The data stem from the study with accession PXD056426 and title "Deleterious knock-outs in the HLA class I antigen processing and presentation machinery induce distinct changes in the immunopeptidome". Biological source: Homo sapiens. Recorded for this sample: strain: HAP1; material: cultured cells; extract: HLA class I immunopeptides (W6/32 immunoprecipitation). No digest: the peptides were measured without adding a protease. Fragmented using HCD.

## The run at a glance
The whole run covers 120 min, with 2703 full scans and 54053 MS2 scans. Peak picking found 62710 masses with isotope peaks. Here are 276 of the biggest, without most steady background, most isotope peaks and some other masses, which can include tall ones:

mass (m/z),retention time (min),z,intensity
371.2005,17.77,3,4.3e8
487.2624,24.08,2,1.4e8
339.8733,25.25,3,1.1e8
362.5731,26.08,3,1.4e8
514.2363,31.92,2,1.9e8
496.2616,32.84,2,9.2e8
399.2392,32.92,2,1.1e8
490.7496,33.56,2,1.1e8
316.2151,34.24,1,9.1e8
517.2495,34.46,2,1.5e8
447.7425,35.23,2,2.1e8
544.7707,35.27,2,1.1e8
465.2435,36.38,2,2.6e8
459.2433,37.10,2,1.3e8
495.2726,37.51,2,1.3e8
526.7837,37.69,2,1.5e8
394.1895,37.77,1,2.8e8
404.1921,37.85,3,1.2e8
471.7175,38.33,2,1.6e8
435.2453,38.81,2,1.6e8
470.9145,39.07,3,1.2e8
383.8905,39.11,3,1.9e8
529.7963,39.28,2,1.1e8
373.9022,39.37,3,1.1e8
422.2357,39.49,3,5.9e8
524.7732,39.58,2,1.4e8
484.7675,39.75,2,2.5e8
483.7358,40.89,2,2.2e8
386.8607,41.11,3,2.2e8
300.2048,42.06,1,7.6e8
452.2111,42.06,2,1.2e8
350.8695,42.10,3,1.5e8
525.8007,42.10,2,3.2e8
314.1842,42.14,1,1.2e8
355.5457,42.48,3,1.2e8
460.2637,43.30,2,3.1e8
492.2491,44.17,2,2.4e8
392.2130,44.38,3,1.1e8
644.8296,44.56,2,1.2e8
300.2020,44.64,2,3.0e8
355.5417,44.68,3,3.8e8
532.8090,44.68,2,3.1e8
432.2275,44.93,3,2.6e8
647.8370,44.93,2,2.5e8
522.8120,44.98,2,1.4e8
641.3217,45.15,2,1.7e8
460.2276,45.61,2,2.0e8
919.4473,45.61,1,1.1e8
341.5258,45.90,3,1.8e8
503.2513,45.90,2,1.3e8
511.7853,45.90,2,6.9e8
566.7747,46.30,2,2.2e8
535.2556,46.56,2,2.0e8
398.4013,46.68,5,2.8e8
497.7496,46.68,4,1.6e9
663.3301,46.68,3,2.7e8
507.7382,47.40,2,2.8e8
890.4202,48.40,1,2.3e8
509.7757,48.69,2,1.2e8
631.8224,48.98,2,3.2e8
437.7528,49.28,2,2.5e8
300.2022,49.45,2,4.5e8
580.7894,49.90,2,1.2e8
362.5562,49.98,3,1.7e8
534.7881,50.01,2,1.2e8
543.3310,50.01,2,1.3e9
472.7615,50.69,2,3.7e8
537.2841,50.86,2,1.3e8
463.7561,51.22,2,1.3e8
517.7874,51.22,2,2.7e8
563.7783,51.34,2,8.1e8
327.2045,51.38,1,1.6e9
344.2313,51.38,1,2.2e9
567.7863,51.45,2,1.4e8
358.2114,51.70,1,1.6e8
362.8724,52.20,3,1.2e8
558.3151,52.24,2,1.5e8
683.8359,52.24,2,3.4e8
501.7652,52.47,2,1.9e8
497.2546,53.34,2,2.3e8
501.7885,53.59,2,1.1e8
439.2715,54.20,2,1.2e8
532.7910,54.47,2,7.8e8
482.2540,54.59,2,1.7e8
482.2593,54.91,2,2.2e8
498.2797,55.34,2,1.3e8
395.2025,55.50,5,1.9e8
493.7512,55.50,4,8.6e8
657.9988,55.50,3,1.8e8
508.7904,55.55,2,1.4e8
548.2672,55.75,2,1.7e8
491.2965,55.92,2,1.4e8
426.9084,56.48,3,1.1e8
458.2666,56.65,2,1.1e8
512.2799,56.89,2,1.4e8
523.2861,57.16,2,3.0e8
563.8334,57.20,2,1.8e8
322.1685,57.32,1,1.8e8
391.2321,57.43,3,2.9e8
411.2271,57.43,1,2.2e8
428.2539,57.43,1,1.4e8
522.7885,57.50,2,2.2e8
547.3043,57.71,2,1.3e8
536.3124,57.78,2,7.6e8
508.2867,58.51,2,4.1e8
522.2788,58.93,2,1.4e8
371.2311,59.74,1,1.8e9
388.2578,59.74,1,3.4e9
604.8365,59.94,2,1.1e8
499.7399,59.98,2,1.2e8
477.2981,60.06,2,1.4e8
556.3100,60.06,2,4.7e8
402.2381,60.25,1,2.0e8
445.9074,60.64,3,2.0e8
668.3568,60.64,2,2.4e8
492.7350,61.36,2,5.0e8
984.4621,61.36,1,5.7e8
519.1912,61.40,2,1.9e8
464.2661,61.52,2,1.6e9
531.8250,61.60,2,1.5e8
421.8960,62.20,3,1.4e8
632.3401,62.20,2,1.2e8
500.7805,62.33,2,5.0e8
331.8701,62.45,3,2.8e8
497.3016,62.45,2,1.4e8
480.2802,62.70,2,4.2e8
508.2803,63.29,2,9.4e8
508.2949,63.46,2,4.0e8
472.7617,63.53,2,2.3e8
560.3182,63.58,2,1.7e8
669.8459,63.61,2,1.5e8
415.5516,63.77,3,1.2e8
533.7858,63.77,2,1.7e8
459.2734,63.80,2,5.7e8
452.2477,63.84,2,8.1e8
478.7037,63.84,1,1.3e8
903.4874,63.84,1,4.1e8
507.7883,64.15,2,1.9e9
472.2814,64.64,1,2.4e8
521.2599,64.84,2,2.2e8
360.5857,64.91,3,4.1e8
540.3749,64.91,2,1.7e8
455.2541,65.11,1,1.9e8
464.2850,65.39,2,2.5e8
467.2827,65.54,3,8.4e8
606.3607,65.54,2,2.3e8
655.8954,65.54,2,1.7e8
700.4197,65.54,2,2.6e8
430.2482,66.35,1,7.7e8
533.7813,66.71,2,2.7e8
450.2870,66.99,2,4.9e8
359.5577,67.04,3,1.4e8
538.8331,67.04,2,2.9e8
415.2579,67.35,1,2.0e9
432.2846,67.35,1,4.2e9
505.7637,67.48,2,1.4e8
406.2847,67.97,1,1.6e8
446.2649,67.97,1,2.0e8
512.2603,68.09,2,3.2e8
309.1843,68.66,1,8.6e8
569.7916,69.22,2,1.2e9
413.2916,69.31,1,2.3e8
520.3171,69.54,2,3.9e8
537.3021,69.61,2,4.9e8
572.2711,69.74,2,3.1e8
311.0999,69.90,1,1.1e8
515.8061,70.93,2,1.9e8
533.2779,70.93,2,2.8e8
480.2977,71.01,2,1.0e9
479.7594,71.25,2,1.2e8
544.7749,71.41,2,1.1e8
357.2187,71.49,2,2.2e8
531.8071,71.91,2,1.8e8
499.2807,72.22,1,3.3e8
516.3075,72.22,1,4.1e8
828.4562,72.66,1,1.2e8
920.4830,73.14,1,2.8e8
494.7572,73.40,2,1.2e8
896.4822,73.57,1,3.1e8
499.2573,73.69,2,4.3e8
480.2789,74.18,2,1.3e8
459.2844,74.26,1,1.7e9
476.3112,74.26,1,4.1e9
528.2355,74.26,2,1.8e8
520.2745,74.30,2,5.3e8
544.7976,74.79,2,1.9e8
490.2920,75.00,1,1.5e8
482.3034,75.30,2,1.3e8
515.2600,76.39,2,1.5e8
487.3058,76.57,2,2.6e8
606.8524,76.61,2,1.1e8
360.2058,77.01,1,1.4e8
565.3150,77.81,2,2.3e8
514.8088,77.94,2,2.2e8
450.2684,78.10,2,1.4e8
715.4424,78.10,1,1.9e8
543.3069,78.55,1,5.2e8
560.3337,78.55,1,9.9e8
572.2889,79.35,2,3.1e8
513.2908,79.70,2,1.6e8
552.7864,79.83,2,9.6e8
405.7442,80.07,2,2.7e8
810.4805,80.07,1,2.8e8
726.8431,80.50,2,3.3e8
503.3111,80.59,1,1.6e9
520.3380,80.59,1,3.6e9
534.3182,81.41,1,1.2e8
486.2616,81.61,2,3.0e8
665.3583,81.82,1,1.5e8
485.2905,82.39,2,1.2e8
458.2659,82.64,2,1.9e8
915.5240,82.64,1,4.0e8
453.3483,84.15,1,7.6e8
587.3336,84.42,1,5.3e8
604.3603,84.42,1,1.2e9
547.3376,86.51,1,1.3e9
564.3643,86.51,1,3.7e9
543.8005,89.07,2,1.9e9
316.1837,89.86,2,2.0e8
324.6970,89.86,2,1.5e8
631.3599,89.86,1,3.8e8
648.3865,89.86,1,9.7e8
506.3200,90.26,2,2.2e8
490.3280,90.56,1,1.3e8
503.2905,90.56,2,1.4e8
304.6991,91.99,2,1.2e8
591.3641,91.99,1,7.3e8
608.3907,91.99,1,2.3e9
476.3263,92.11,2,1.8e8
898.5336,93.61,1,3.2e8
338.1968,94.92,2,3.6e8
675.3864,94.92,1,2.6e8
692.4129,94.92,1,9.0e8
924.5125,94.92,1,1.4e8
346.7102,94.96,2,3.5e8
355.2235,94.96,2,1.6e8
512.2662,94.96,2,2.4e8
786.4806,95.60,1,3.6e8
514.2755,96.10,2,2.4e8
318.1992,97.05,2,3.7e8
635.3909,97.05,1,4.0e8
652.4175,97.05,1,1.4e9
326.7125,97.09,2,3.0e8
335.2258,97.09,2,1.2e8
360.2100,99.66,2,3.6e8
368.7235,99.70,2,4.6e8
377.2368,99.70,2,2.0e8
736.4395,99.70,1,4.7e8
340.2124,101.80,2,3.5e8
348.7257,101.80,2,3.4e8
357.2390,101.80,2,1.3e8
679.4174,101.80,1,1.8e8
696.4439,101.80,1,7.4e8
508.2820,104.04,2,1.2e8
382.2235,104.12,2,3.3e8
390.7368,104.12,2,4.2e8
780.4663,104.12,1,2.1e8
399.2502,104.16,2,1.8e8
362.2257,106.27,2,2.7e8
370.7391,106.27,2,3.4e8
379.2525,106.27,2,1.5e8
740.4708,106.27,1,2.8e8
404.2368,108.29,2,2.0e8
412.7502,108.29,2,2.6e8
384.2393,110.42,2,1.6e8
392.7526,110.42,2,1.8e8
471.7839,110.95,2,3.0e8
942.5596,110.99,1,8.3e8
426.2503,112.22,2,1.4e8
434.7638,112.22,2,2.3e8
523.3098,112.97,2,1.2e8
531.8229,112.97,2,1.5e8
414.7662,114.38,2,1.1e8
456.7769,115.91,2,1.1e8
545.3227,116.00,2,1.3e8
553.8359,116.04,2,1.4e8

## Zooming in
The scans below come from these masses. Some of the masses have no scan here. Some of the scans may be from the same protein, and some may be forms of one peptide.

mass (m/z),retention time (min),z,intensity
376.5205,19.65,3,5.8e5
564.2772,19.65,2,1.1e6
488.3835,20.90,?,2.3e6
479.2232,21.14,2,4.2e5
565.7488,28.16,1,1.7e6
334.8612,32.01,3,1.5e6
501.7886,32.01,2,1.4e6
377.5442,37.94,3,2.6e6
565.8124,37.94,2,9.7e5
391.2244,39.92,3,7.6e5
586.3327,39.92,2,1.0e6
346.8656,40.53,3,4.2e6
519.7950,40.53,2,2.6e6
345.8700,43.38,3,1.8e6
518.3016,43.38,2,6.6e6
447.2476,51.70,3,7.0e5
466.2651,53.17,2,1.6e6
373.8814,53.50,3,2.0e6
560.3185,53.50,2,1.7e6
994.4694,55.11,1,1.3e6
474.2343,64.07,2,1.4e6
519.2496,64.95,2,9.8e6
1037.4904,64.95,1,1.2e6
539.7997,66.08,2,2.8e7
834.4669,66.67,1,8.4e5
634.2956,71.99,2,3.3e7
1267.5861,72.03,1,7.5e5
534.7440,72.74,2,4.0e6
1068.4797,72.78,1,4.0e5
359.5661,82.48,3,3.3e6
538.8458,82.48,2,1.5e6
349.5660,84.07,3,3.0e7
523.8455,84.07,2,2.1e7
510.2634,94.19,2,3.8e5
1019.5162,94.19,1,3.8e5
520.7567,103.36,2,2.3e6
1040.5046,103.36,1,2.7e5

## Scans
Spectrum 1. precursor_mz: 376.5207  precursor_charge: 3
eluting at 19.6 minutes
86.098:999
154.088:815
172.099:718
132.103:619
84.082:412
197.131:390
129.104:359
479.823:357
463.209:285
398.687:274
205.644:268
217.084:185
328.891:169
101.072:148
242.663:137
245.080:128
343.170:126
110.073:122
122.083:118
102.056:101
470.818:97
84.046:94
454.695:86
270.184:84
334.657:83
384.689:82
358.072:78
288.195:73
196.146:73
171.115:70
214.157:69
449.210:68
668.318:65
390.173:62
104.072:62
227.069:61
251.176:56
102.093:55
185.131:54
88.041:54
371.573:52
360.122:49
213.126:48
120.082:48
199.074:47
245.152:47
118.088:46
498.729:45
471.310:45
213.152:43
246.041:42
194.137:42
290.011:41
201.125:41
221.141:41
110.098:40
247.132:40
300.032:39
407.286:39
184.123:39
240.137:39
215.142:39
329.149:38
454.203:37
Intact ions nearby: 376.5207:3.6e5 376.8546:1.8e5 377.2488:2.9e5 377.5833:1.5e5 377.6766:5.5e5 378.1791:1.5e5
ID: KEDASHQEAL (very likely, 90%)
From: Rho guanine nucleotide exchange factor 40 (ARHGEF40, Q8TER5)
Ions assigned:
132.103,y1
334.657,b6²⁺
398.687,b7²⁺
463.209,b8²⁺
498.729,b9²⁺
185.131,y2-H2O
240.137,b2-H2O
390.173,b7-NH3²⁺
454.203,b8-H2O²⁺
454.695,b8-NH3²⁺
329.149,QEA internal
84.046,Imm-E-H2O
84.082,Imm-K-NH3
86.098,Imm-L/I
88.041,Imm-D
101.072,Imm-Q
102.056,Imm-E
110.073,Imm-H

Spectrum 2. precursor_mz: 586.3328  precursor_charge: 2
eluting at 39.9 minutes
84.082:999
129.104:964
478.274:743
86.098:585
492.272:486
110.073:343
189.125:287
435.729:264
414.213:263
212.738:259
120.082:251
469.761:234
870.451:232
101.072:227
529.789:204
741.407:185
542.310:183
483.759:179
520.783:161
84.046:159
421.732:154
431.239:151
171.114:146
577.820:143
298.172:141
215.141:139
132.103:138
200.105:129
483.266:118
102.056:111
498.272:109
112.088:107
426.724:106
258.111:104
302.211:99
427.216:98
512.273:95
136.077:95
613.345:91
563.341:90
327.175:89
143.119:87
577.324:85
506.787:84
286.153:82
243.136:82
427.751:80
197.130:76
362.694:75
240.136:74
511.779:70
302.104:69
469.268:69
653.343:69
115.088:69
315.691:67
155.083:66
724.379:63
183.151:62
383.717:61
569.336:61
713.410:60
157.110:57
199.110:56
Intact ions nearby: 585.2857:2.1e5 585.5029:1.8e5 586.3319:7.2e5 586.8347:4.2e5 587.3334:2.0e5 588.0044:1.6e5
ID: REQKAQELGL (near certain, 99%)
From: Ras GTPase-activating-like protein IQGAP3 (IQGAP3, Q86VI3)
Ions assigned:
132.103,y1
189.125,y2
302.211,y3
286.153,b2
414.213,b3
542.310,b4
613.345,b5
741.407,b6
870.451,b7
435.729,b7²⁺
492.272,b8²⁺
520.783,b9²⁺
171.114,y2-H2O
298.172,b5-H2O²⁺
724.379,b6-NH3
362.694,b6-NH3²⁺
426.724,b7-H2O²⁺
427.216,b7-NH3²⁺
483.266,b8-H2O²⁺
483.759,b8-NH3²⁺
511.779,b9-H2O²⁺
512.273,b9-NH3²⁺
713.410,a6
577.324,prec-H2O²⁺
577.820,prec-NH3²⁺
84.046,Imm-E-H2O
84.082,Imm-K-NH3
86.098,Imm-L/I
101.072,Imm-Q
102.056,Imm-E
112.088,Imm-R-NH3

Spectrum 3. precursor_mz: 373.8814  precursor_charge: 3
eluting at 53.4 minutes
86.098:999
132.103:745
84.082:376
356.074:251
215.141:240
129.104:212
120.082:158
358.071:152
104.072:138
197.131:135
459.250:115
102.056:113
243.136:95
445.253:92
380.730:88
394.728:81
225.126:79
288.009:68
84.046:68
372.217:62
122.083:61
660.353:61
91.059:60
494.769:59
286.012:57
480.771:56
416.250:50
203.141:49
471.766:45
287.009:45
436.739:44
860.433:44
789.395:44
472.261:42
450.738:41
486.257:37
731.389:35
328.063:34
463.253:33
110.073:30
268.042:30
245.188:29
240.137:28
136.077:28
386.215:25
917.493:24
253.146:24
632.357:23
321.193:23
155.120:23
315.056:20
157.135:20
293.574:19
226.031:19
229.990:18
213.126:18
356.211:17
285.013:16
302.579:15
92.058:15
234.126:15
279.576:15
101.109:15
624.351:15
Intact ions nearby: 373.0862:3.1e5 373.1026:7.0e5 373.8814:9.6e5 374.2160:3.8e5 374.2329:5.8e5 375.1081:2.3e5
ID: KELRNFEAL (near certain, 99%)
From: HMG box transcription factor BBX (BBX, Q8WY36)
Ions assigned:
132.103,y1
203.141,y2
321.193,b5²⁺
394.728,b6²⁺
917.493,b7
459.250,b7²⁺
494.769,b8²⁺
731.389,y6-H2O
240.137,b2-H2O
624.351,b5-NH3
386.215,b6-NH3²⁺
450.738,b7-NH3²⁺
486.257,b8-NH3²⁺
101.109,a1
215.141,EL-CO internal
225.126,EL-H2O internal
243.136,EL internal
84.046,Imm-E-H2O
84.082,Imm-K-NH3
86.098,Imm-L/I
102.056,Imm-E
120.082,Imm-F

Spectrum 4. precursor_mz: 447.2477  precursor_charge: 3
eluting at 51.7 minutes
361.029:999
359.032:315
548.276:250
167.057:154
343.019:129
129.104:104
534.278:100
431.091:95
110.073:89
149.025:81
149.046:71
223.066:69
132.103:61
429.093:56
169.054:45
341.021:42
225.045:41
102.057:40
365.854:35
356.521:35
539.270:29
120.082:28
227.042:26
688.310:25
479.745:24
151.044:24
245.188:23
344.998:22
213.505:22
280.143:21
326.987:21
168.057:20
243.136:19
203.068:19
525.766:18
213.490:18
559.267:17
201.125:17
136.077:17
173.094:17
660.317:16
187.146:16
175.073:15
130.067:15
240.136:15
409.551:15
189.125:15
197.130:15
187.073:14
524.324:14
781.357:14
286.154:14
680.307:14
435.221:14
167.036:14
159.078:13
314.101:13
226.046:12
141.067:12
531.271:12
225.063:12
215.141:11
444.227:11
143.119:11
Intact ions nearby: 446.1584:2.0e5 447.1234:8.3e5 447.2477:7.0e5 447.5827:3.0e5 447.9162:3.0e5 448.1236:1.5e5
ID: REWSEKAAHLL (near certain, 99%)
From: Zinc finger translocation-associated protein (ZFTA, C9JLR9)
Ions assigned:
132.103,y1
245.188,y2
524.324,y5
286.154,b2
559.267,b4
688.310,b5
444.227,b7²⁺
479.745,b8²⁺
548.276,b9²⁺
435.221,b7-H2O²⁺
539.270,b9-H2O²⁺
531.271,a4
660.317,a5
102.057,Imm-E
110.073,Imm-H

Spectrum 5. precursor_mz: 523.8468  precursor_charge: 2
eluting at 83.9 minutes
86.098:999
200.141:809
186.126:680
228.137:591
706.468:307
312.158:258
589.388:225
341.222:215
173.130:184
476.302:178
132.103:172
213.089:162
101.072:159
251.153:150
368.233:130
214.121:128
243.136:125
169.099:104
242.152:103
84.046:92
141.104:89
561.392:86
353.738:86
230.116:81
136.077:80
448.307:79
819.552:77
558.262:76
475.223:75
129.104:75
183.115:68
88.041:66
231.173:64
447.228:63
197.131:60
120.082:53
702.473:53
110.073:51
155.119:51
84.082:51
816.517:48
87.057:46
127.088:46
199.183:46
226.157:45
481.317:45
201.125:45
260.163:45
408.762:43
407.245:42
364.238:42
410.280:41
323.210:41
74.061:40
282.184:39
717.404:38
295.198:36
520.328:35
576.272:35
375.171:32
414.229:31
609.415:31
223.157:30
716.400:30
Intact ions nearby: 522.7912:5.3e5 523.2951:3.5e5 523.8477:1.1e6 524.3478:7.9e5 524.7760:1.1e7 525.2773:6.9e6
ID: NLLPKLHIV (near certain, 99%)
From: Chloride intracellular channel protein 4 (CLIC4, Q9Y696) (or a close relative)
Ions assigned:
231.173,y2
368.233,y3
481.317,y4
609.415,y5
706.468,y6
353.738,y6²⁺
819.552,y7
410.280,y7²⁺
228.137,b2
341.222,b3
816.517,b7
408.762,b7²⁺
323.210,b3-H2O
87.057,a1
200.141,a2
223.157,LH-CO internal
226.157,PK internal
251.153,LH internal
364.238,LHI internal
476.302,PKLH internal
589.388,PKLHI internal
84.082,Imm-K-NH3
86.098,Imm-L/I
110.073,Imm-H

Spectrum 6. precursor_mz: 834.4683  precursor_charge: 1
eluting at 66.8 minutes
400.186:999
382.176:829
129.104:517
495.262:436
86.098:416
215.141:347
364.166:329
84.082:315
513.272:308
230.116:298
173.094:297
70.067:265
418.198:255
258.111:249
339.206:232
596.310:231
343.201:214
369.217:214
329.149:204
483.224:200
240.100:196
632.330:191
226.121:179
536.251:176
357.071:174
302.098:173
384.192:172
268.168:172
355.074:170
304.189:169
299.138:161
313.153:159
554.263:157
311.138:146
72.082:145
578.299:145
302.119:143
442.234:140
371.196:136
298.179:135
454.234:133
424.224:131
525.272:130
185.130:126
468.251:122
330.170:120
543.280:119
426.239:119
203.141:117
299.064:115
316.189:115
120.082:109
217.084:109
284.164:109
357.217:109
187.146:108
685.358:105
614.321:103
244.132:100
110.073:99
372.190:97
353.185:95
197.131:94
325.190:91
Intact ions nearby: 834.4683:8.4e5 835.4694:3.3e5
ID: AASSTITAL (very likely, 85%); alternatively SGVLSSTLA (long shot, 10%)
More than one sequence is compatible with the scan.
From: General transcription factor IIH subunit 1 (GTF2H1, P32780)
Ions assigned for the leading candidate:
203.141,y2
304.189,y3
230.116,b3
418.198,b5
632.330,b7
185.130,y2-H2O
299.138,b4-H2O
400.186,b5-H2O
513.272,b6-H2O
614.321,b7-H2O
685.358,b8-H2O
298.179,TIT-H2O internal
316.189,TIT internal
86.098,Imm-L/I

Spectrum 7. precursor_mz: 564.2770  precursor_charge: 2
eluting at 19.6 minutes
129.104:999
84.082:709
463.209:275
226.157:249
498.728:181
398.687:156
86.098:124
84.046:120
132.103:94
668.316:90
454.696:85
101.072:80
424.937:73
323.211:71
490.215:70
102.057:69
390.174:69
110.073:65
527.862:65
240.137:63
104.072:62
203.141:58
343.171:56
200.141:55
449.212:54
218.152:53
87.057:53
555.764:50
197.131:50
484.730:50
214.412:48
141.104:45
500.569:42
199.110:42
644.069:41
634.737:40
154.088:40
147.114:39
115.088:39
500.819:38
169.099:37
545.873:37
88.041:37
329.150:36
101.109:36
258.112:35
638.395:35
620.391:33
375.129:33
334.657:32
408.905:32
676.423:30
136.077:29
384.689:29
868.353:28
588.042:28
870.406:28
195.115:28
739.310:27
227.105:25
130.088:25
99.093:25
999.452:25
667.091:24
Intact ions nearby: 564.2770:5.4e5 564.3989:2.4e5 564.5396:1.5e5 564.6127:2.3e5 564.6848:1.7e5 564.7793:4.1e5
The same neutral mass as scan 1, in a different charge state and at about the same time. The peaks in common include that scan's b6²⁺, b7²⁺, b8²⁺, b9²⁺ and y1.
ID: KEDASHQEAL (near certain, 99%)
From: Rho guanine nucleotide exchange factor 40 (ARHGEF40, Q8TER5)
Ions assigned:
132.103,y1
203.141,y2
870.406,y8
999.452,y9
334.657,b6²⁺
398.687,b7²⁺
463.209,b8²⁺
498.728,b9²⁺
240.137,b2-H2O
390.174,b7-NH3²⁺
454.696,b8-NH3²⁺
490.215,b9-NH3²⁺
101.109,a1
555.764,prec-NH3²⁺
329.150,QEA internal
84.046,Imm-E-H2O
84.082,Imm-K-NH3
86.098,Imm-L/I
88.041,Imm-D
101.072,Imm-Q
102.057,Imm-E
110.073,Imm-H

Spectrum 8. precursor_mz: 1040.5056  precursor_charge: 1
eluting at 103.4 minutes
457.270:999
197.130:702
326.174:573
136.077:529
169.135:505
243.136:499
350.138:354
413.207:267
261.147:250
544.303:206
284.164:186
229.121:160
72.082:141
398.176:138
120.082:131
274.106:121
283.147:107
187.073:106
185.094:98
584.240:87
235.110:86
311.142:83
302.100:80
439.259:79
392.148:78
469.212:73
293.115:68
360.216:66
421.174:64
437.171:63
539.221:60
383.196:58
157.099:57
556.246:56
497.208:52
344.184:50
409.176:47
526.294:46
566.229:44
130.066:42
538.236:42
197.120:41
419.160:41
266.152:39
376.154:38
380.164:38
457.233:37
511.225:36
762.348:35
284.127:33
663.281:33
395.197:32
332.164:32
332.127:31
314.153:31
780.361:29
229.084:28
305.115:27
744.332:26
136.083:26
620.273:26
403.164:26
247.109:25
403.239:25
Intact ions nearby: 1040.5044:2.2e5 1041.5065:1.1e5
ID: GEYFSPVEL (near certain, 99%)
From: Ataxin-3-like protein (ATXN3L, Q9H3M9) (or a close relative)
Ions assigned:
261.147,y2
360.216,y3
457.270,y4
544.303,y5
187.073,b2
350.138,b3
497.208,b4
584.240,b5
780.361,b7
243.136,y2-H2O
439.259,y4-H2O
526.294,y5-H2O
566.229,b5-H2O
663.281,b6-H2O
762.348,b7-H2O
469.212,a4
556.246,a5
266.152,SPV-H2O internal
284.164,SPV internal
314.153,FSP-H2O internal
326.174,PVE internal
332.164,FSP internal
380.164,YFS-H2O internal
398.176,YFS internal
413.207,SPVE internal
72.082,Imm-V
120.082,Imm-F
136.077,Imm-Y

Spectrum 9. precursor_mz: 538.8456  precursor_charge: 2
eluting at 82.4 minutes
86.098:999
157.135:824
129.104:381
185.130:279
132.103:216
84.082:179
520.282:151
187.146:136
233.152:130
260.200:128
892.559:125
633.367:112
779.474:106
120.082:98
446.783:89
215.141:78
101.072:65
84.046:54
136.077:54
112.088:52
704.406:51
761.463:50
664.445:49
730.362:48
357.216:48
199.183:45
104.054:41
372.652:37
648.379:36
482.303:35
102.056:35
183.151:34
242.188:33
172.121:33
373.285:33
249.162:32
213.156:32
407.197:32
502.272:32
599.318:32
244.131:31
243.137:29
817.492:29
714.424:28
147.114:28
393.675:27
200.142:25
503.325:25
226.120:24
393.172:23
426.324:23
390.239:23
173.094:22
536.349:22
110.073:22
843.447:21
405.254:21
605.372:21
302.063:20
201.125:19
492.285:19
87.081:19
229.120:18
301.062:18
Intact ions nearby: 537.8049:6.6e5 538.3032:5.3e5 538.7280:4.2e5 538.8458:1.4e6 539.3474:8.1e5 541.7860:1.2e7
ID: AIIDKYIKL (near certain, 99%)
From: All-trans-retinol 13,14-reductase (RETSAT, Q6NUM9)
Ions assigned:
132.103,y1
260.200,y2
373.285,y3
536.349,y4
664.445,y5
779.474,y6
390.239,y6²⁺
892.559,y7
446.783,y7²⁺
503.325,y8²⁺
185.130,b2
704.406,b6
817.492,b7
242.188,y2-H2O
761.463,y6-H2O
157.135,a2
201.125,ID-CO internal
229.120,ID internal
244.131,DK internal
357.216,IDK internal
405.254,KYI internal
407.197,DKY internal
520.282,IDKY internal
84.082,Imm-K-NH3
86.098,Imm-L/I
136.077,Imm-Y

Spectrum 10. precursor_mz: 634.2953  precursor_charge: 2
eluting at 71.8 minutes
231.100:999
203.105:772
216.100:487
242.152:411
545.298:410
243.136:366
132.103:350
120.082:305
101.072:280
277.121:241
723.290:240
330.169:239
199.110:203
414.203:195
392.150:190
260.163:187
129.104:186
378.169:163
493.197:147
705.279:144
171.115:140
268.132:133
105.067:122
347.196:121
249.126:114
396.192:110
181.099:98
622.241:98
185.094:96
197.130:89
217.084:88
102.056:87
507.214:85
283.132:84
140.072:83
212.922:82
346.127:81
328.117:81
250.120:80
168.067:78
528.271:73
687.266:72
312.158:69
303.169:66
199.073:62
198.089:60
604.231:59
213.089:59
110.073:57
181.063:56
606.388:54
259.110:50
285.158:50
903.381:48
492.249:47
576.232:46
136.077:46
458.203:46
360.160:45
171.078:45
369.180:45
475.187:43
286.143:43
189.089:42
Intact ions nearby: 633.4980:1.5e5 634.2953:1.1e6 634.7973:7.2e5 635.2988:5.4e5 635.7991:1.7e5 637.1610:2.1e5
ID: TEFEDTPTSQL (near certain, 99%)
From: Transcription factor IIIB 90 kDa subunit (BRF1, Q92994)
Ions assigned:
132.103,y1
260.163,y2
347.196,y3
545.298,y5
231.100,b2
378.169,b3
507.214,b4
622.241,b5
723.290,b6
242.152,y2-H2O
243.136,y2-NH3
330.169,y3-NH3
528.271,y5-NH3
213.089,b2-H2O
360.160,b3-H2O
604.231,b5-H2O
705.279,b6-H2O
903.381,b8-H2O
203.105,a2
171.078,TS-H2O internal
171.115,TP-CO internal
181.099,TP-H2O internal
189.089,TS internal
198.089,SQ-H2O internal
199.073,DT-H2O internal
199.110,TP internal
216.100,SQ internal
217.084,DT internal
249.126,EF-CO internal
259.110,EF-H2O internal
268.132,PTS-H2O internal
277.121,EF internal
286.143,PTS internal
328.117,EDT-H2O internal
346.127,EDT internal
392.150,FED internal
414.203,PTSQ internal
493.197,FEDT internal
101.072,Imm-Q
102.056,Imm-E
120.082,Imm-F

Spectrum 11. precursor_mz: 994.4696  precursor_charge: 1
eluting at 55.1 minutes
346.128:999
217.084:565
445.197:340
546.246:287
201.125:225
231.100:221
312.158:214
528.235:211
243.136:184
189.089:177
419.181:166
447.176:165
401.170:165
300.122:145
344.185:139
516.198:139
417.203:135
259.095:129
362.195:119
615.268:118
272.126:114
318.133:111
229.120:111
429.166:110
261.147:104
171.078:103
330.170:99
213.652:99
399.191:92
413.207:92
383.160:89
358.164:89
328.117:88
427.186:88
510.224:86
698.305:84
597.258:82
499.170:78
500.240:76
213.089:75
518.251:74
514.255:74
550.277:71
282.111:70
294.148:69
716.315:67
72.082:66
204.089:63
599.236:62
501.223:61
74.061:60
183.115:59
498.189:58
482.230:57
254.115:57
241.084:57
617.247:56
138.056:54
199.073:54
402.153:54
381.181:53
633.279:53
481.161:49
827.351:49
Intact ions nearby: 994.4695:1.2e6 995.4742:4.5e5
ID: SEEVTSTEL (near certain, 99%)
From: Zinc finger protein 516 (ZNF516, Q92618)
Ions assigned:
261.147,y2
362.195,y3
550.277,y5
217.084,b2
346.128,b3
445.197,b4
546.246,b5
633.279,b6
243.136,y2-H2O
344.185,y3-H2O
427.186,b4-H2O
528.235,b5-H2O
615.268,b6-H2O
716.315,b7-H2O
189.089,a2
318.133,a3
417.203,a4
518.251,a5
183.115,VT-H2O internal
201.125,VT internal
213.089,TE-H2O internal
229.120,EV internal
231.100,TE internal
241.084,EE-H2O internal
259.095,EE internal
312.158,EVT-H2O internal
330.170,EVT internal
358.164,EEV internal
419.181,TSTE internal
72.082,Imm-V
74.061,Imm-T

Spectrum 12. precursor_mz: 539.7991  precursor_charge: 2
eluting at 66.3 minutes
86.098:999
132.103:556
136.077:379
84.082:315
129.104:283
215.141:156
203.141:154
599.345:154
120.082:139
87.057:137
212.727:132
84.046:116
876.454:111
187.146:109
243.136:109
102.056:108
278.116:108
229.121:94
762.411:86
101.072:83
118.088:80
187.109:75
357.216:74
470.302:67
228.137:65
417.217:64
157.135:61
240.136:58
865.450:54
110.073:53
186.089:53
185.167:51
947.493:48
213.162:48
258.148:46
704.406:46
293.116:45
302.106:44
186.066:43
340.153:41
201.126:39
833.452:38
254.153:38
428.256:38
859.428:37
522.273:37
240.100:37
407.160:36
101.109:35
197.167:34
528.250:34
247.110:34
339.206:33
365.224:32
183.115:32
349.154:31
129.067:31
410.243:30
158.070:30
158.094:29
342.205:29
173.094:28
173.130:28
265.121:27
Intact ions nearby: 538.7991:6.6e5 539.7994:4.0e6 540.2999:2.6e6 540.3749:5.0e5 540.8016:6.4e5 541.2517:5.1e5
ID: KEVLEYNAI (near certain, 99%)
From: Farnesyl pyrophosphate synthase (FDPS, P14324)
Ions assigned:
132.103,y1
203.141,y2
258.148,b2
357.216,b3
470.302,b4
599.345,b5
762.411,b6
876.454,b7
947.493,b8
240.136,b2-H2O
339.206,b3-H2O
859.428,b7-NH3
101.109,a1
158.094,NA-CO internal
185.167,VL-CO internal
186.089,NA internal
201.126,EV-CO internal
213.162,VL internal
215.141,LE-CO internal
229.121,EV internal
243.136,LE internal
265.121,EY-CO internal
278.116,YN internal
293.116,EY internal
342.205,EVL internal
349.154,YNA internal
407.160,EYN internal
84.046,Imm-E-H2O
84.082,Imm-K-NH3
86.098,Imm-L/I
87.057,Imm-N
102.056,Imm-E
136.077,Imm-Y

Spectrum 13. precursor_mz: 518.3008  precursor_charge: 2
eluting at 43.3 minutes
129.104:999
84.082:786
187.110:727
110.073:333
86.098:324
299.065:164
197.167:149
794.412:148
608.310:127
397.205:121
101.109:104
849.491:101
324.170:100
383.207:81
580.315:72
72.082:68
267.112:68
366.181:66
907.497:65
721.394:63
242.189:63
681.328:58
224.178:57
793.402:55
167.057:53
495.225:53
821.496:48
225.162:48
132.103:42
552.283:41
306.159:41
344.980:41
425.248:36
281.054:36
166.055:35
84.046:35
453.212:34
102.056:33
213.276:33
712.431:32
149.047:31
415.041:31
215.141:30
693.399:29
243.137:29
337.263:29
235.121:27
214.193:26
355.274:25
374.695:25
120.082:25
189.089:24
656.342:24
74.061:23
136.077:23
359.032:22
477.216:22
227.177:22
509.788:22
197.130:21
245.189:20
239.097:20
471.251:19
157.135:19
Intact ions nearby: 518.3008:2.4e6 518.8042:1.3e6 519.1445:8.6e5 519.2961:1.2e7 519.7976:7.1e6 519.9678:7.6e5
ID: KLLEVEHPA (near certain, 99%)
From: T-complex protein 1 subunit alpha (TCP1, P17987)
Ions assigned:
187.110,y2
324.170,y3
453.212,y4
552.283,y5
681.328,y6
794.412,y7
907.497,y8
242.189,b2
355.274,b3
712.431,b6
849.491,b7
425.248,b7²⁺
306.159,y3-H2O
224.178,b2-H2O
225.162,b2-NH3
337.263,b3-H2O
101.109,a1
214.193,a2
821.496,a7
509.788,prec-NH3²⁺
366.181,VEH internal
471.251,LEVE internal
495.225,EVEH internal
72.082,Imm-V
84.046,Imm-E-H2O
84.082,Imm-K-NH3
86.098,Imm-L/I
102.056,Imm-E
110.073,Imm-H

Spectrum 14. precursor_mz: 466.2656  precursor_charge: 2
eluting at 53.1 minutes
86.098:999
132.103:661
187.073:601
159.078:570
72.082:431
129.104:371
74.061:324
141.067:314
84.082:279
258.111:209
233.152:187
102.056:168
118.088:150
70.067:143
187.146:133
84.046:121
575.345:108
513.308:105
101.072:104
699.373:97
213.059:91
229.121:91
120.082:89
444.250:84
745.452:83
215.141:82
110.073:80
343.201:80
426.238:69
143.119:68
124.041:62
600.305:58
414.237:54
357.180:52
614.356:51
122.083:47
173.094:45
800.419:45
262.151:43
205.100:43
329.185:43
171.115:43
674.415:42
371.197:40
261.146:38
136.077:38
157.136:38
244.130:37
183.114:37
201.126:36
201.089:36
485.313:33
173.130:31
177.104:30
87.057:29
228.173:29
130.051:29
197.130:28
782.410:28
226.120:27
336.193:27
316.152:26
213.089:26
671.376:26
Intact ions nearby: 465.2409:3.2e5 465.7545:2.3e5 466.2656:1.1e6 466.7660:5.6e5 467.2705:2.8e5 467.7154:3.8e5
ID: GEAVKDVTL (near certain, 99%)
From: Intercellular adhesion molecule 5 (ICAM5, Q9UMF0)
Ions assigned:
132.103,y1
233.152,y2
575.345,y5
674.415,y6
745.452,y7
187.073,b2
258.111,b3
357.180,b4
600.305,b6
699.373,b7
800.419,b8
215.141,y2-H2O
782.410,b8-H2O
159.078,a2
329.185,a4
671.376,a7
143.119,AV-CO internal
171.115,AV internal
173.094,EA-CO internal
173.130,VT-CO internal
183.114,VT-H2O internal
201.089,EA internal
201.126,VT internal
228.173,VK internal
244.130,KD internal
316.152,DVT internal
343.201,VKD internal
414.237,AVKD internal
444.250,KDVT internal
72.082,Imm-V
74.061,Imm-T
84.046,Imm-E-H2O
84.082,Imm-K-NH3
86.098,Imm-L/I
102.056,Imm-E

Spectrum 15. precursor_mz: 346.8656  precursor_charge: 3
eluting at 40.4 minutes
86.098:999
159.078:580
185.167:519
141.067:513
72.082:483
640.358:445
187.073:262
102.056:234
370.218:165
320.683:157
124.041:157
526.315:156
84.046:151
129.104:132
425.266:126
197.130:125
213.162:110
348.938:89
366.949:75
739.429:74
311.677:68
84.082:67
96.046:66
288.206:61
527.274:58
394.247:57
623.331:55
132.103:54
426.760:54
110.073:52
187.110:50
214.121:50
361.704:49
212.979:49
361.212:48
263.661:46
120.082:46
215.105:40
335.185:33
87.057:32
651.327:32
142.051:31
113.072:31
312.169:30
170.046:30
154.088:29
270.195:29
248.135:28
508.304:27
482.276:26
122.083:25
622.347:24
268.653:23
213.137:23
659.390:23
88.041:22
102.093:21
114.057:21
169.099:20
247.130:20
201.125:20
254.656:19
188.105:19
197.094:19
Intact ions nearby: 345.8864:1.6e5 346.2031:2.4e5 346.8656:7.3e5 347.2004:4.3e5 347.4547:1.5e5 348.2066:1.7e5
ID: GELVNTHRL (near certain, 99%)
From: Ras GTPase-activating-like protein IQGAP3 (IQGAP3, Q86VI3)
Ions assigned:
132.103,y1
288.206,y2
425.266,y3
213.137,y3²⁺
526.315,y4
263.661,y4²⁺
640.358,y5
320.683,y5²⁺
739.429,y6
370.218,y6²⁺
426.760,y7²⁺
187.073,b2
270.195,y2-H2O
508.304,y4-H2O
254.656,y4-H2O²⁺
622.347,y5-H2O
623.331,y5-NH3
311.677,y5-H2O²⁺
312.169,y5-NH3²⁺
361.212,y6-H2O²⁺
361.704,y6-NH3²⁺
482.276,y8-H2O²⁺
159.078,a2
185.167,LV-CO internal
213.162,LV internal
214.121,VN internal
72.082,Imm-V
84.046,Imm-E-H2O
86.098,Imm-L/I
87.057,Imm-N
102.056,Imm-E
110.073,Imm-H

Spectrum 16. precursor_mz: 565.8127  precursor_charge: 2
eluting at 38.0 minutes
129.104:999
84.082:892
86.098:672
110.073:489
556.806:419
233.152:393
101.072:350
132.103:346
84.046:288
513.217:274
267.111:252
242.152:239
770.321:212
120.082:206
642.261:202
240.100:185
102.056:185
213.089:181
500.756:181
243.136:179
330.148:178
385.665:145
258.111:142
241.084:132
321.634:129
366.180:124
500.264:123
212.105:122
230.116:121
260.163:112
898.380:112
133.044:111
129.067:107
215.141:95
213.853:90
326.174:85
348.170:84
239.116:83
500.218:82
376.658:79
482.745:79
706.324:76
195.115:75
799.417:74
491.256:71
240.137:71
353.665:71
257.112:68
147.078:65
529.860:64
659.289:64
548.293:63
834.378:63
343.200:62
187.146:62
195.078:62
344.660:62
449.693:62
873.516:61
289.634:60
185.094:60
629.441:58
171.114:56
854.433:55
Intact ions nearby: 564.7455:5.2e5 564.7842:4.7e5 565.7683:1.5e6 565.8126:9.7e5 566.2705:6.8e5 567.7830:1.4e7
ID: QEEDKKIQL (near certain, 99%)
From: Cytoplasmic dynein 2 heavy chain 1 (DYNC2H1, Q8NCM8)
Ions assigned:
132.103,y1
260.163,y2
629.441,y5
873.516,y7
258.111,b2
500.264,b8²⁺
242.152,y2-H2O
243.136,y2-NH3
240.100,b2-H2O
241.084,b2-NH3
854.433,b7-NH3
491.256,b8-H2O²⁺
101.072,a1
230.116,a2
556.806,prec-H2O²⁺
84.046,Imm-E-H2O
84.082,Imm-K-NH3
86.098,Imm-L/I
102.056,Imm-E
Likely also present: HEVM[+15.9949]EQQTL, charge 2, m/z 565.77; its peaks: y2 233.152, b2 267.111, b3 366.180, b4 513.217, b5 642.261, b6 770.321, b7 898.380

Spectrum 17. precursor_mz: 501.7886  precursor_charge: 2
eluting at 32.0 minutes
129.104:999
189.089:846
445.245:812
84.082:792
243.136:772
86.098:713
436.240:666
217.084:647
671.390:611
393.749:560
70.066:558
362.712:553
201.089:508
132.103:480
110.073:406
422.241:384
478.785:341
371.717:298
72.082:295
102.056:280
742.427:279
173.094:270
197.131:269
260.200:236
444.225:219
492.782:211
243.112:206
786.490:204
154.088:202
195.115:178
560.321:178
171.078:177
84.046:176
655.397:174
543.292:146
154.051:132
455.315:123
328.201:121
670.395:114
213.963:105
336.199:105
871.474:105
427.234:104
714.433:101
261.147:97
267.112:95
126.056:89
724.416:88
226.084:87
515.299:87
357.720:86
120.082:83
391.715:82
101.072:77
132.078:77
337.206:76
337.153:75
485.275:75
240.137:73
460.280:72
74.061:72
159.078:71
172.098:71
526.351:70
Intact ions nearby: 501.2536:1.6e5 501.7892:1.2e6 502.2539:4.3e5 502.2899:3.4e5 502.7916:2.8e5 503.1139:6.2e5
ID: SEARVKAEL (near certain, 99%)
From: Transcription factor IIIB 90 kDa subunit (BRF1, Q92994)
Ions assigned:
132.103,y1
261.147,y2
460.280,y4
786.490,y7
393.749,y7²⁺
217.084,b2
444.225,b4
543.292,b5
671.390,b6
336.199,b6²⁺
742.427,b7
371.717,b7²⁺
871.474,b8
436.240,b8²⁺
243.136,y2-H2O
724.416,b7-H2O
362.712,b7-H2O²⁺
427.234,b8-H2O²⁺
189.089,a2
515.299,a5
714.433,a7
492.782,prec-H2O²⁺
173.094,EA-CO internal
201.089,EA internal
455.315,ARVK internal
72.082,Imm-V
84.046,Imm-E-H2O
84.082,Imm-K-NH3
86.098,Imm-L/I
102.056,Imm-E

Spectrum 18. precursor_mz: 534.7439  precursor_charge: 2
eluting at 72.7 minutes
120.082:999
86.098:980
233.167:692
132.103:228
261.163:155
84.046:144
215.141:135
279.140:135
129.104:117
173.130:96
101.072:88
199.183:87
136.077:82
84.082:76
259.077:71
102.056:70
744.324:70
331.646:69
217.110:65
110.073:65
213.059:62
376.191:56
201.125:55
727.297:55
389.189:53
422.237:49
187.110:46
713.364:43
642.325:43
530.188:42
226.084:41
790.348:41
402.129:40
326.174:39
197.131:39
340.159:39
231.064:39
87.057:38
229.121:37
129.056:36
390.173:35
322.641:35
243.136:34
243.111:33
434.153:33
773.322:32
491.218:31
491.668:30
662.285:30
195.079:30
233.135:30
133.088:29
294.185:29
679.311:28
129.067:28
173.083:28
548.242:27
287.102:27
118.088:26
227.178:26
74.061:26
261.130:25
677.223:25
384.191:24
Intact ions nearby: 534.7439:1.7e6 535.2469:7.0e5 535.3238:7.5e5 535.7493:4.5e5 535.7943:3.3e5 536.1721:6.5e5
ID: FLDDGNQM[+15.9949]L (near certain, 99%)
From: Cytoplasmic dynein 2 heavy chain 1 (DYNC2H1, Q8NCM8)
Ions assigned:
132.103,y1
279.140,y2
261.163,b2
376.191,b3
491.218,b4
548.242,b5
662.285,b6
790.348,b7
215.141,y2-CH4SO
261.130,y2-H2O
389.189,y3-H2O
390.173,y3-NH3
744.324,y7-CH4SO
773.322,b7-NH3
233.167,a2
201.125,LD-CO internal
229.121,LD internal
231.064,DD internal
243.111,NQ internal
287.102,DGN internal
402.129,DDGN internal
84.046,Imm-Q-NH3
86.098,Imm-L/I
87.057,Imm-N
101.072,Imm-Q
120.082,Imm-F

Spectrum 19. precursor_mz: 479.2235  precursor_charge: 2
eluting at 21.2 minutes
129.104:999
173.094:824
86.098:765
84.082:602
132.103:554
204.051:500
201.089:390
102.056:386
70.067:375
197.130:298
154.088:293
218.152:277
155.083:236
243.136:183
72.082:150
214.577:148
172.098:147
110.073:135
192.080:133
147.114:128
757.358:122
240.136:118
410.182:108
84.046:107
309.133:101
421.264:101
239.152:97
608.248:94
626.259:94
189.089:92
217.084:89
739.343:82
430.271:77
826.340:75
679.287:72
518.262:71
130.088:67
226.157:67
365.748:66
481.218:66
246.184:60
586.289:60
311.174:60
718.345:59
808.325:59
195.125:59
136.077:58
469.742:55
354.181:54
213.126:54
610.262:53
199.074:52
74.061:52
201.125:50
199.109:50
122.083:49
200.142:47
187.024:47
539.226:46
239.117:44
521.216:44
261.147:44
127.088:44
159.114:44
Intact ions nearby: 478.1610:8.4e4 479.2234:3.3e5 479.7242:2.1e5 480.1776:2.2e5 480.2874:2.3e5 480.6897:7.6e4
ID: AEGNHTSEL (near certain, 98%)
From: Protein DOP1A (DOP1A, Q5JWR5)
Ions assigned:
132.103,y1
261.147,y2
586.289,y5
757.358,y7
201.089,b2
610.262,b6
826.340,b8
243.136,y2-H2O
739.343,y7-H2O
679.287,b7-H2O
808.325,b8-H2O
173.094,a2
309.133,GNH internal
410.182,GNHT internal
74.061,Imm-T
84.046,Imm-E-H2O
86.098,Imm-L/I
102.056,Imm-E
110.073,Imm-H

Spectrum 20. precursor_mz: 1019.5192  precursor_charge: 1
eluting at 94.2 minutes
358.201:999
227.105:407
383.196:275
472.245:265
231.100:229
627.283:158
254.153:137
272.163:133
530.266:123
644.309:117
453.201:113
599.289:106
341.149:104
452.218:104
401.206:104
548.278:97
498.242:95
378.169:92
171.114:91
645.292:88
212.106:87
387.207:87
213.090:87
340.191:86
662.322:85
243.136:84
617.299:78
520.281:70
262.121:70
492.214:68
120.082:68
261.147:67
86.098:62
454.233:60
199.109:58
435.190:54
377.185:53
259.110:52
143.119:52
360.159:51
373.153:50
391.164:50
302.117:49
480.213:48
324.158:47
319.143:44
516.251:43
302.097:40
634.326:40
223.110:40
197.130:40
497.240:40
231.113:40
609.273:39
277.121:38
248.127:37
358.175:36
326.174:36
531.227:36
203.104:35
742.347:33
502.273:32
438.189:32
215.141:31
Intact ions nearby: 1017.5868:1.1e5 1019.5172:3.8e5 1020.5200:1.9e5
ID: GLTEFNPEI (near certain, 99%)
From: RCC1-like G exchanging factor-like protein (RCC1L, Q96I51)
Ions assigned:
261.147,y2
358.201,y3
472.245,y4
171.114,b2
272.163,b3
401.206,b4
548.278,b5
662.322,b6
243.136,y2-H2O
340.191,y3-H2O
454.233,y4-H2O
383.196,b4-H2O
530.266,b5-H2O
644.309,b6-H2O
645.292,b6-NH3
742.347,b7-NH3
143.119,a2
520.281,a5
634.326,a6
197.130,LT-H2O internal
199.109,PE-CO internal
203.104,TE-CO internal
212.106,NP internal
213.090,TE-H2O internal
215.141,LT internal
227.105,PE internal
231.100,TE internal
259.110,EF-H2O internal
262.121,FN internal
277.121,EF internal
341.149,NPE internal
360.159,TEF-H2O internal
373.153,EFN-H2O internal
378.169,TEF internal
391.164,EFN internal
492.214,TEFN internal
86.098,Imm-L/I
120.082,Imm-F

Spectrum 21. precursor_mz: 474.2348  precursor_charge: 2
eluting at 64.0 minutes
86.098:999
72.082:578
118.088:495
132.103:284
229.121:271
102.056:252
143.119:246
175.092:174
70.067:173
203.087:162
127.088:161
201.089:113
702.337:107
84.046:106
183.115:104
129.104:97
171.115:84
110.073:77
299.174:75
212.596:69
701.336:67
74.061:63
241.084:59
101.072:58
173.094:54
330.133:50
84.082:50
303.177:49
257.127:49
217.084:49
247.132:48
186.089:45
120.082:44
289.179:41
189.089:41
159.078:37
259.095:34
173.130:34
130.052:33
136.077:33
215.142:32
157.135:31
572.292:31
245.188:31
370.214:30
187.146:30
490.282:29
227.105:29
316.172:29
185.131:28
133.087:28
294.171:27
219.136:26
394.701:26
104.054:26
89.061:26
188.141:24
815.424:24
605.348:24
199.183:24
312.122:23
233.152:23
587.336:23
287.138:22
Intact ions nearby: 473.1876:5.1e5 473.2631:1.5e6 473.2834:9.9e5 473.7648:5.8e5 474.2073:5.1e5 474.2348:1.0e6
ID: AMLGQAEEV (near certain, 99%)
From: T-complex protein 1 subunit alpha (TCP1, P17987)
Ions assigned:
118.088,y1
247.132,y2
203.087,b2
316.172,b3
572.292,b6
701.336,b7
229.121,y2-H2O
175.092,a2
143.119,LG-CO internal
171.115,LG internal
173.094,AE-CO internal
186.089,GQ internal
201.089,AE internal
241.084,EE-H2O internal
257.127,GQA internal
259.095,EE internal
299.174,LGQ internal
312.122,AEE-H2O internal
330.133,AEE internal
370.214,LGQA internal
72.082,Imm-V
84.046,Imm-E-H2O
86.098,Imm-L/I
101.072,Imm-Q
102.056,Imm-E
104.054,Imm-M

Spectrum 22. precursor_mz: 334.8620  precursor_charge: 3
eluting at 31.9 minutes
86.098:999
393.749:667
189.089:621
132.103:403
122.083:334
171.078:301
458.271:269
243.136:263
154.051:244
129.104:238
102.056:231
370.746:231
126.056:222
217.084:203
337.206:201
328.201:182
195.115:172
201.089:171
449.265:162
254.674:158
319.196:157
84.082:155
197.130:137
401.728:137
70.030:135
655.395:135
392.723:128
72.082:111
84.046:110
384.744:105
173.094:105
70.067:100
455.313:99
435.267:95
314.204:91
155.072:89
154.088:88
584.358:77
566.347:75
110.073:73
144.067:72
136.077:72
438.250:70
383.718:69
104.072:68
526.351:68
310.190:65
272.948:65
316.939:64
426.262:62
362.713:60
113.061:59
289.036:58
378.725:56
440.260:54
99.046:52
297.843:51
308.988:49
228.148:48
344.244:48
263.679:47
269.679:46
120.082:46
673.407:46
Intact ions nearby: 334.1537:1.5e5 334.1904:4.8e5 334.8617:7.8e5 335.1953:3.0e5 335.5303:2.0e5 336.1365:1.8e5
The same neutral mass as scan 17, at another charge and at about the same time. Recurring here: scan 17's b2, y1 and y7²⁺.
ID: SEARVKAEL (very likely, 90%)
From: Transcription factor IIIB 90 kDa subunit (BRF1, Q92994)
Ions assigned:
132.103,y1
393.749,y7²⁺
458.271,y8²⁺
217.084,b2
243.136,y2-H2O
384.744,y7-H2O²⁺
449.265,y8-H2O²⁺
362.713,b7-H2O²⁺
189.089,a2
455.313,ARVK internal
72.082,Imm-V
84.046,Imm-E-H2O
84.082,Imm-K-NH3
86.098,Imm-L/I
102.056,Imm-E

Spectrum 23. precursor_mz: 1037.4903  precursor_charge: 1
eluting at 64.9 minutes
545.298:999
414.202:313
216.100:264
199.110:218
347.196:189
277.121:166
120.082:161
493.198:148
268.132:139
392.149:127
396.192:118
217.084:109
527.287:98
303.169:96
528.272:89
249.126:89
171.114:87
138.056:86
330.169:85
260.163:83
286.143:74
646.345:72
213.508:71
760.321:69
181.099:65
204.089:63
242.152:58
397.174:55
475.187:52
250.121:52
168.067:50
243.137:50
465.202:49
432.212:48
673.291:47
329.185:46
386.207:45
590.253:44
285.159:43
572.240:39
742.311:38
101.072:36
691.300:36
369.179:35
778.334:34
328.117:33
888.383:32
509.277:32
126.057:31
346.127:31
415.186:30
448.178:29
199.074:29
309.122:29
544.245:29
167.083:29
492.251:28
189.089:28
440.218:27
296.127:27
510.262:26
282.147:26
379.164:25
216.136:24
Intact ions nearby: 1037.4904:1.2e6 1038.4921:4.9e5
Relative to scan 10, the neutral mass is about 230.09 Da lighter. The peaks in common include that scan's y2, y3 and y5. Shifted by that mass: scan 10's b4 to 277.121 (b2 here), b5 to 392.149 (b3 here), b6 to 493.198 (b4 here).
ID: FEDTPTSQL (near certain, 99%)
From: Transcription factor IIIB 90 kDa subunit (BRF1, Q92994)
Ions assigned:
260.163,y2
347.196,y3
545.298,y5
646.345,y6
277.121,b2
392.149,b3
493.198,b4
590.253,b5
691.300,b6
778.334,b7
242.152,y2-H2O
329.185,y3-H2O
527.287,y5-H2O
528.272,y5-NH3
475.187,b4-H2O
572.240,b5-H2O
673.291,b6-H2O
760.321,b7-H2O
888.383,b8-H2O
249.126,a2
465.202,a4
171.114,TP-CO internal
181.099,TP-H2O internal
189.089,TS internal
199.074,DT-H2O internal
199.110,TP internal
216.100,SQ internal
217.084,DT internal
268.132,PTS-H2O internal
286.143,PTS internal
328.117,EDT-H2O internal
346.127,EDT internal
414.202,PTSQ internal
415.186,DTPT internal
101.072,Imm-Q
120.082,Imm-F

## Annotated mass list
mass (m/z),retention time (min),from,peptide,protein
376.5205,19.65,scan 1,KEDASHQEAL,ARHGEF40
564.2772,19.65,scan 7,KEDASHQEAL,ARHGEF40
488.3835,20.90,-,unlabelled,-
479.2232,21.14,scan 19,AEGNHTSEL,DOP1A
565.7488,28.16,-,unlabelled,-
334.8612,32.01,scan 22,SEARVKAEL,BRF1
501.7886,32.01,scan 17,SEARVKAEL,BRF1
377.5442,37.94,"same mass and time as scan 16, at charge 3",QEEDKKIQL,DYNC2H1
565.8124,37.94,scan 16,QEEDKKIQL,DYNC2H1
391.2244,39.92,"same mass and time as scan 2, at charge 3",REQKAQELGL,IQGAP3
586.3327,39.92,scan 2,REQKAQELGL,IQGAP3
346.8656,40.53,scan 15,GELVNTHRL,IQGAP3
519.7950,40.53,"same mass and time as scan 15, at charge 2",GELVNTHRL,IQGAP3
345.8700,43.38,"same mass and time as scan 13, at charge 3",KLLEVEHPA,TCP1
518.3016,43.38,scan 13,KLLEVEHPA,TCP1
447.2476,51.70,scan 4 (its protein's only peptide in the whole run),REWSEKAAHLL,ZFTA (rests on one peptide)
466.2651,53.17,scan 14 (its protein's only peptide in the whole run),GEAVKDVTL,ICAM5 (rests on one peptide)
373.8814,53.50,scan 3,KELRNFEAL,BBX
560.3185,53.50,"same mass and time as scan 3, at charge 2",KELRNFEAL,BBX
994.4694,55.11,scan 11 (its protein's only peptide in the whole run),SEEVTSTEL,ZNF516 (rests on one peptide)
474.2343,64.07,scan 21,AMLGQAEEV,TCP1
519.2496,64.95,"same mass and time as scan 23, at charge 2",FEDTPTSQL,BRF1
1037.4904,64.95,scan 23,FEDTPTSQL,BRF1
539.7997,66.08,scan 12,KEVLEYNAI,FDPS
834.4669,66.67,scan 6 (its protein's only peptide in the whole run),AASSTITAL,GTF2H1 (rests on one peptide)
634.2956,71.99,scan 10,TEFEDTPTSQL,BRF1
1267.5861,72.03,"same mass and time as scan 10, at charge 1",TEFEDTPTSQL,BRF1
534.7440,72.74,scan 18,FLDDGNQM[+15.9949]L,DYNC2H1
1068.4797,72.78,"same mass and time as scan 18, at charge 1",FLDDGNQM[+15.9949]L,DYNC2H1
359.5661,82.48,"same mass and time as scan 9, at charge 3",AIIDKYIKL,RETSAT
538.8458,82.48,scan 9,AIIDKYIKL,RETSAT
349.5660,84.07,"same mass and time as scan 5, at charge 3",NLLPKLHIV,CLIC4 (or a close relative)
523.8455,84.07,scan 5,NLLPKLHIV,CLIC4 (or a close relative)
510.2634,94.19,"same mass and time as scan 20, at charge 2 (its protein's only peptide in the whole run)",GLTEFNPEI,RCC1L (rests on one peptide)
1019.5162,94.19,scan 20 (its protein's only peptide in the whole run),GLTEFNPEI,RCC1L (rests on one peptide)
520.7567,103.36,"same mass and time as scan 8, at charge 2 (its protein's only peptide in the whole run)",GEYFSPVEL,ATXN3L (or a close relative) (rests on one peptide)
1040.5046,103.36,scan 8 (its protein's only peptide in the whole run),GEYFSPVEL,ATXN3L (or a close relative) (rests on one peptide)

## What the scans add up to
- Scans 2 and 15: 2 peptides of Ras GTPase-activating-like protein IQGAP3 (IQGAP3, Q86VI3). These scans cover residues 342-351 and 1284-1292 of its 1631 residues.
- Scans 10, 17, 22 and 23: 3 peptides of Transcription factor IIIB 90 kDa subunit (BRF1, Q92994). These scans cover residues 265-275 and 465-473 of its 677 residues.
- Scans 13 and 21: 2 peptides of T-complex protein 1 subunit alpha (TCP1, P17987). These scans cover residues 63-71 and 343-351 of its 556 residues.
- Scans 16 and 18: 2 peptides of Cytoplasmic dynein 2 heavy chain 1 (DYNC2H1, Q8NCM8). These scans cover residues 42-50 and 3425-3433 of its 4307 residues.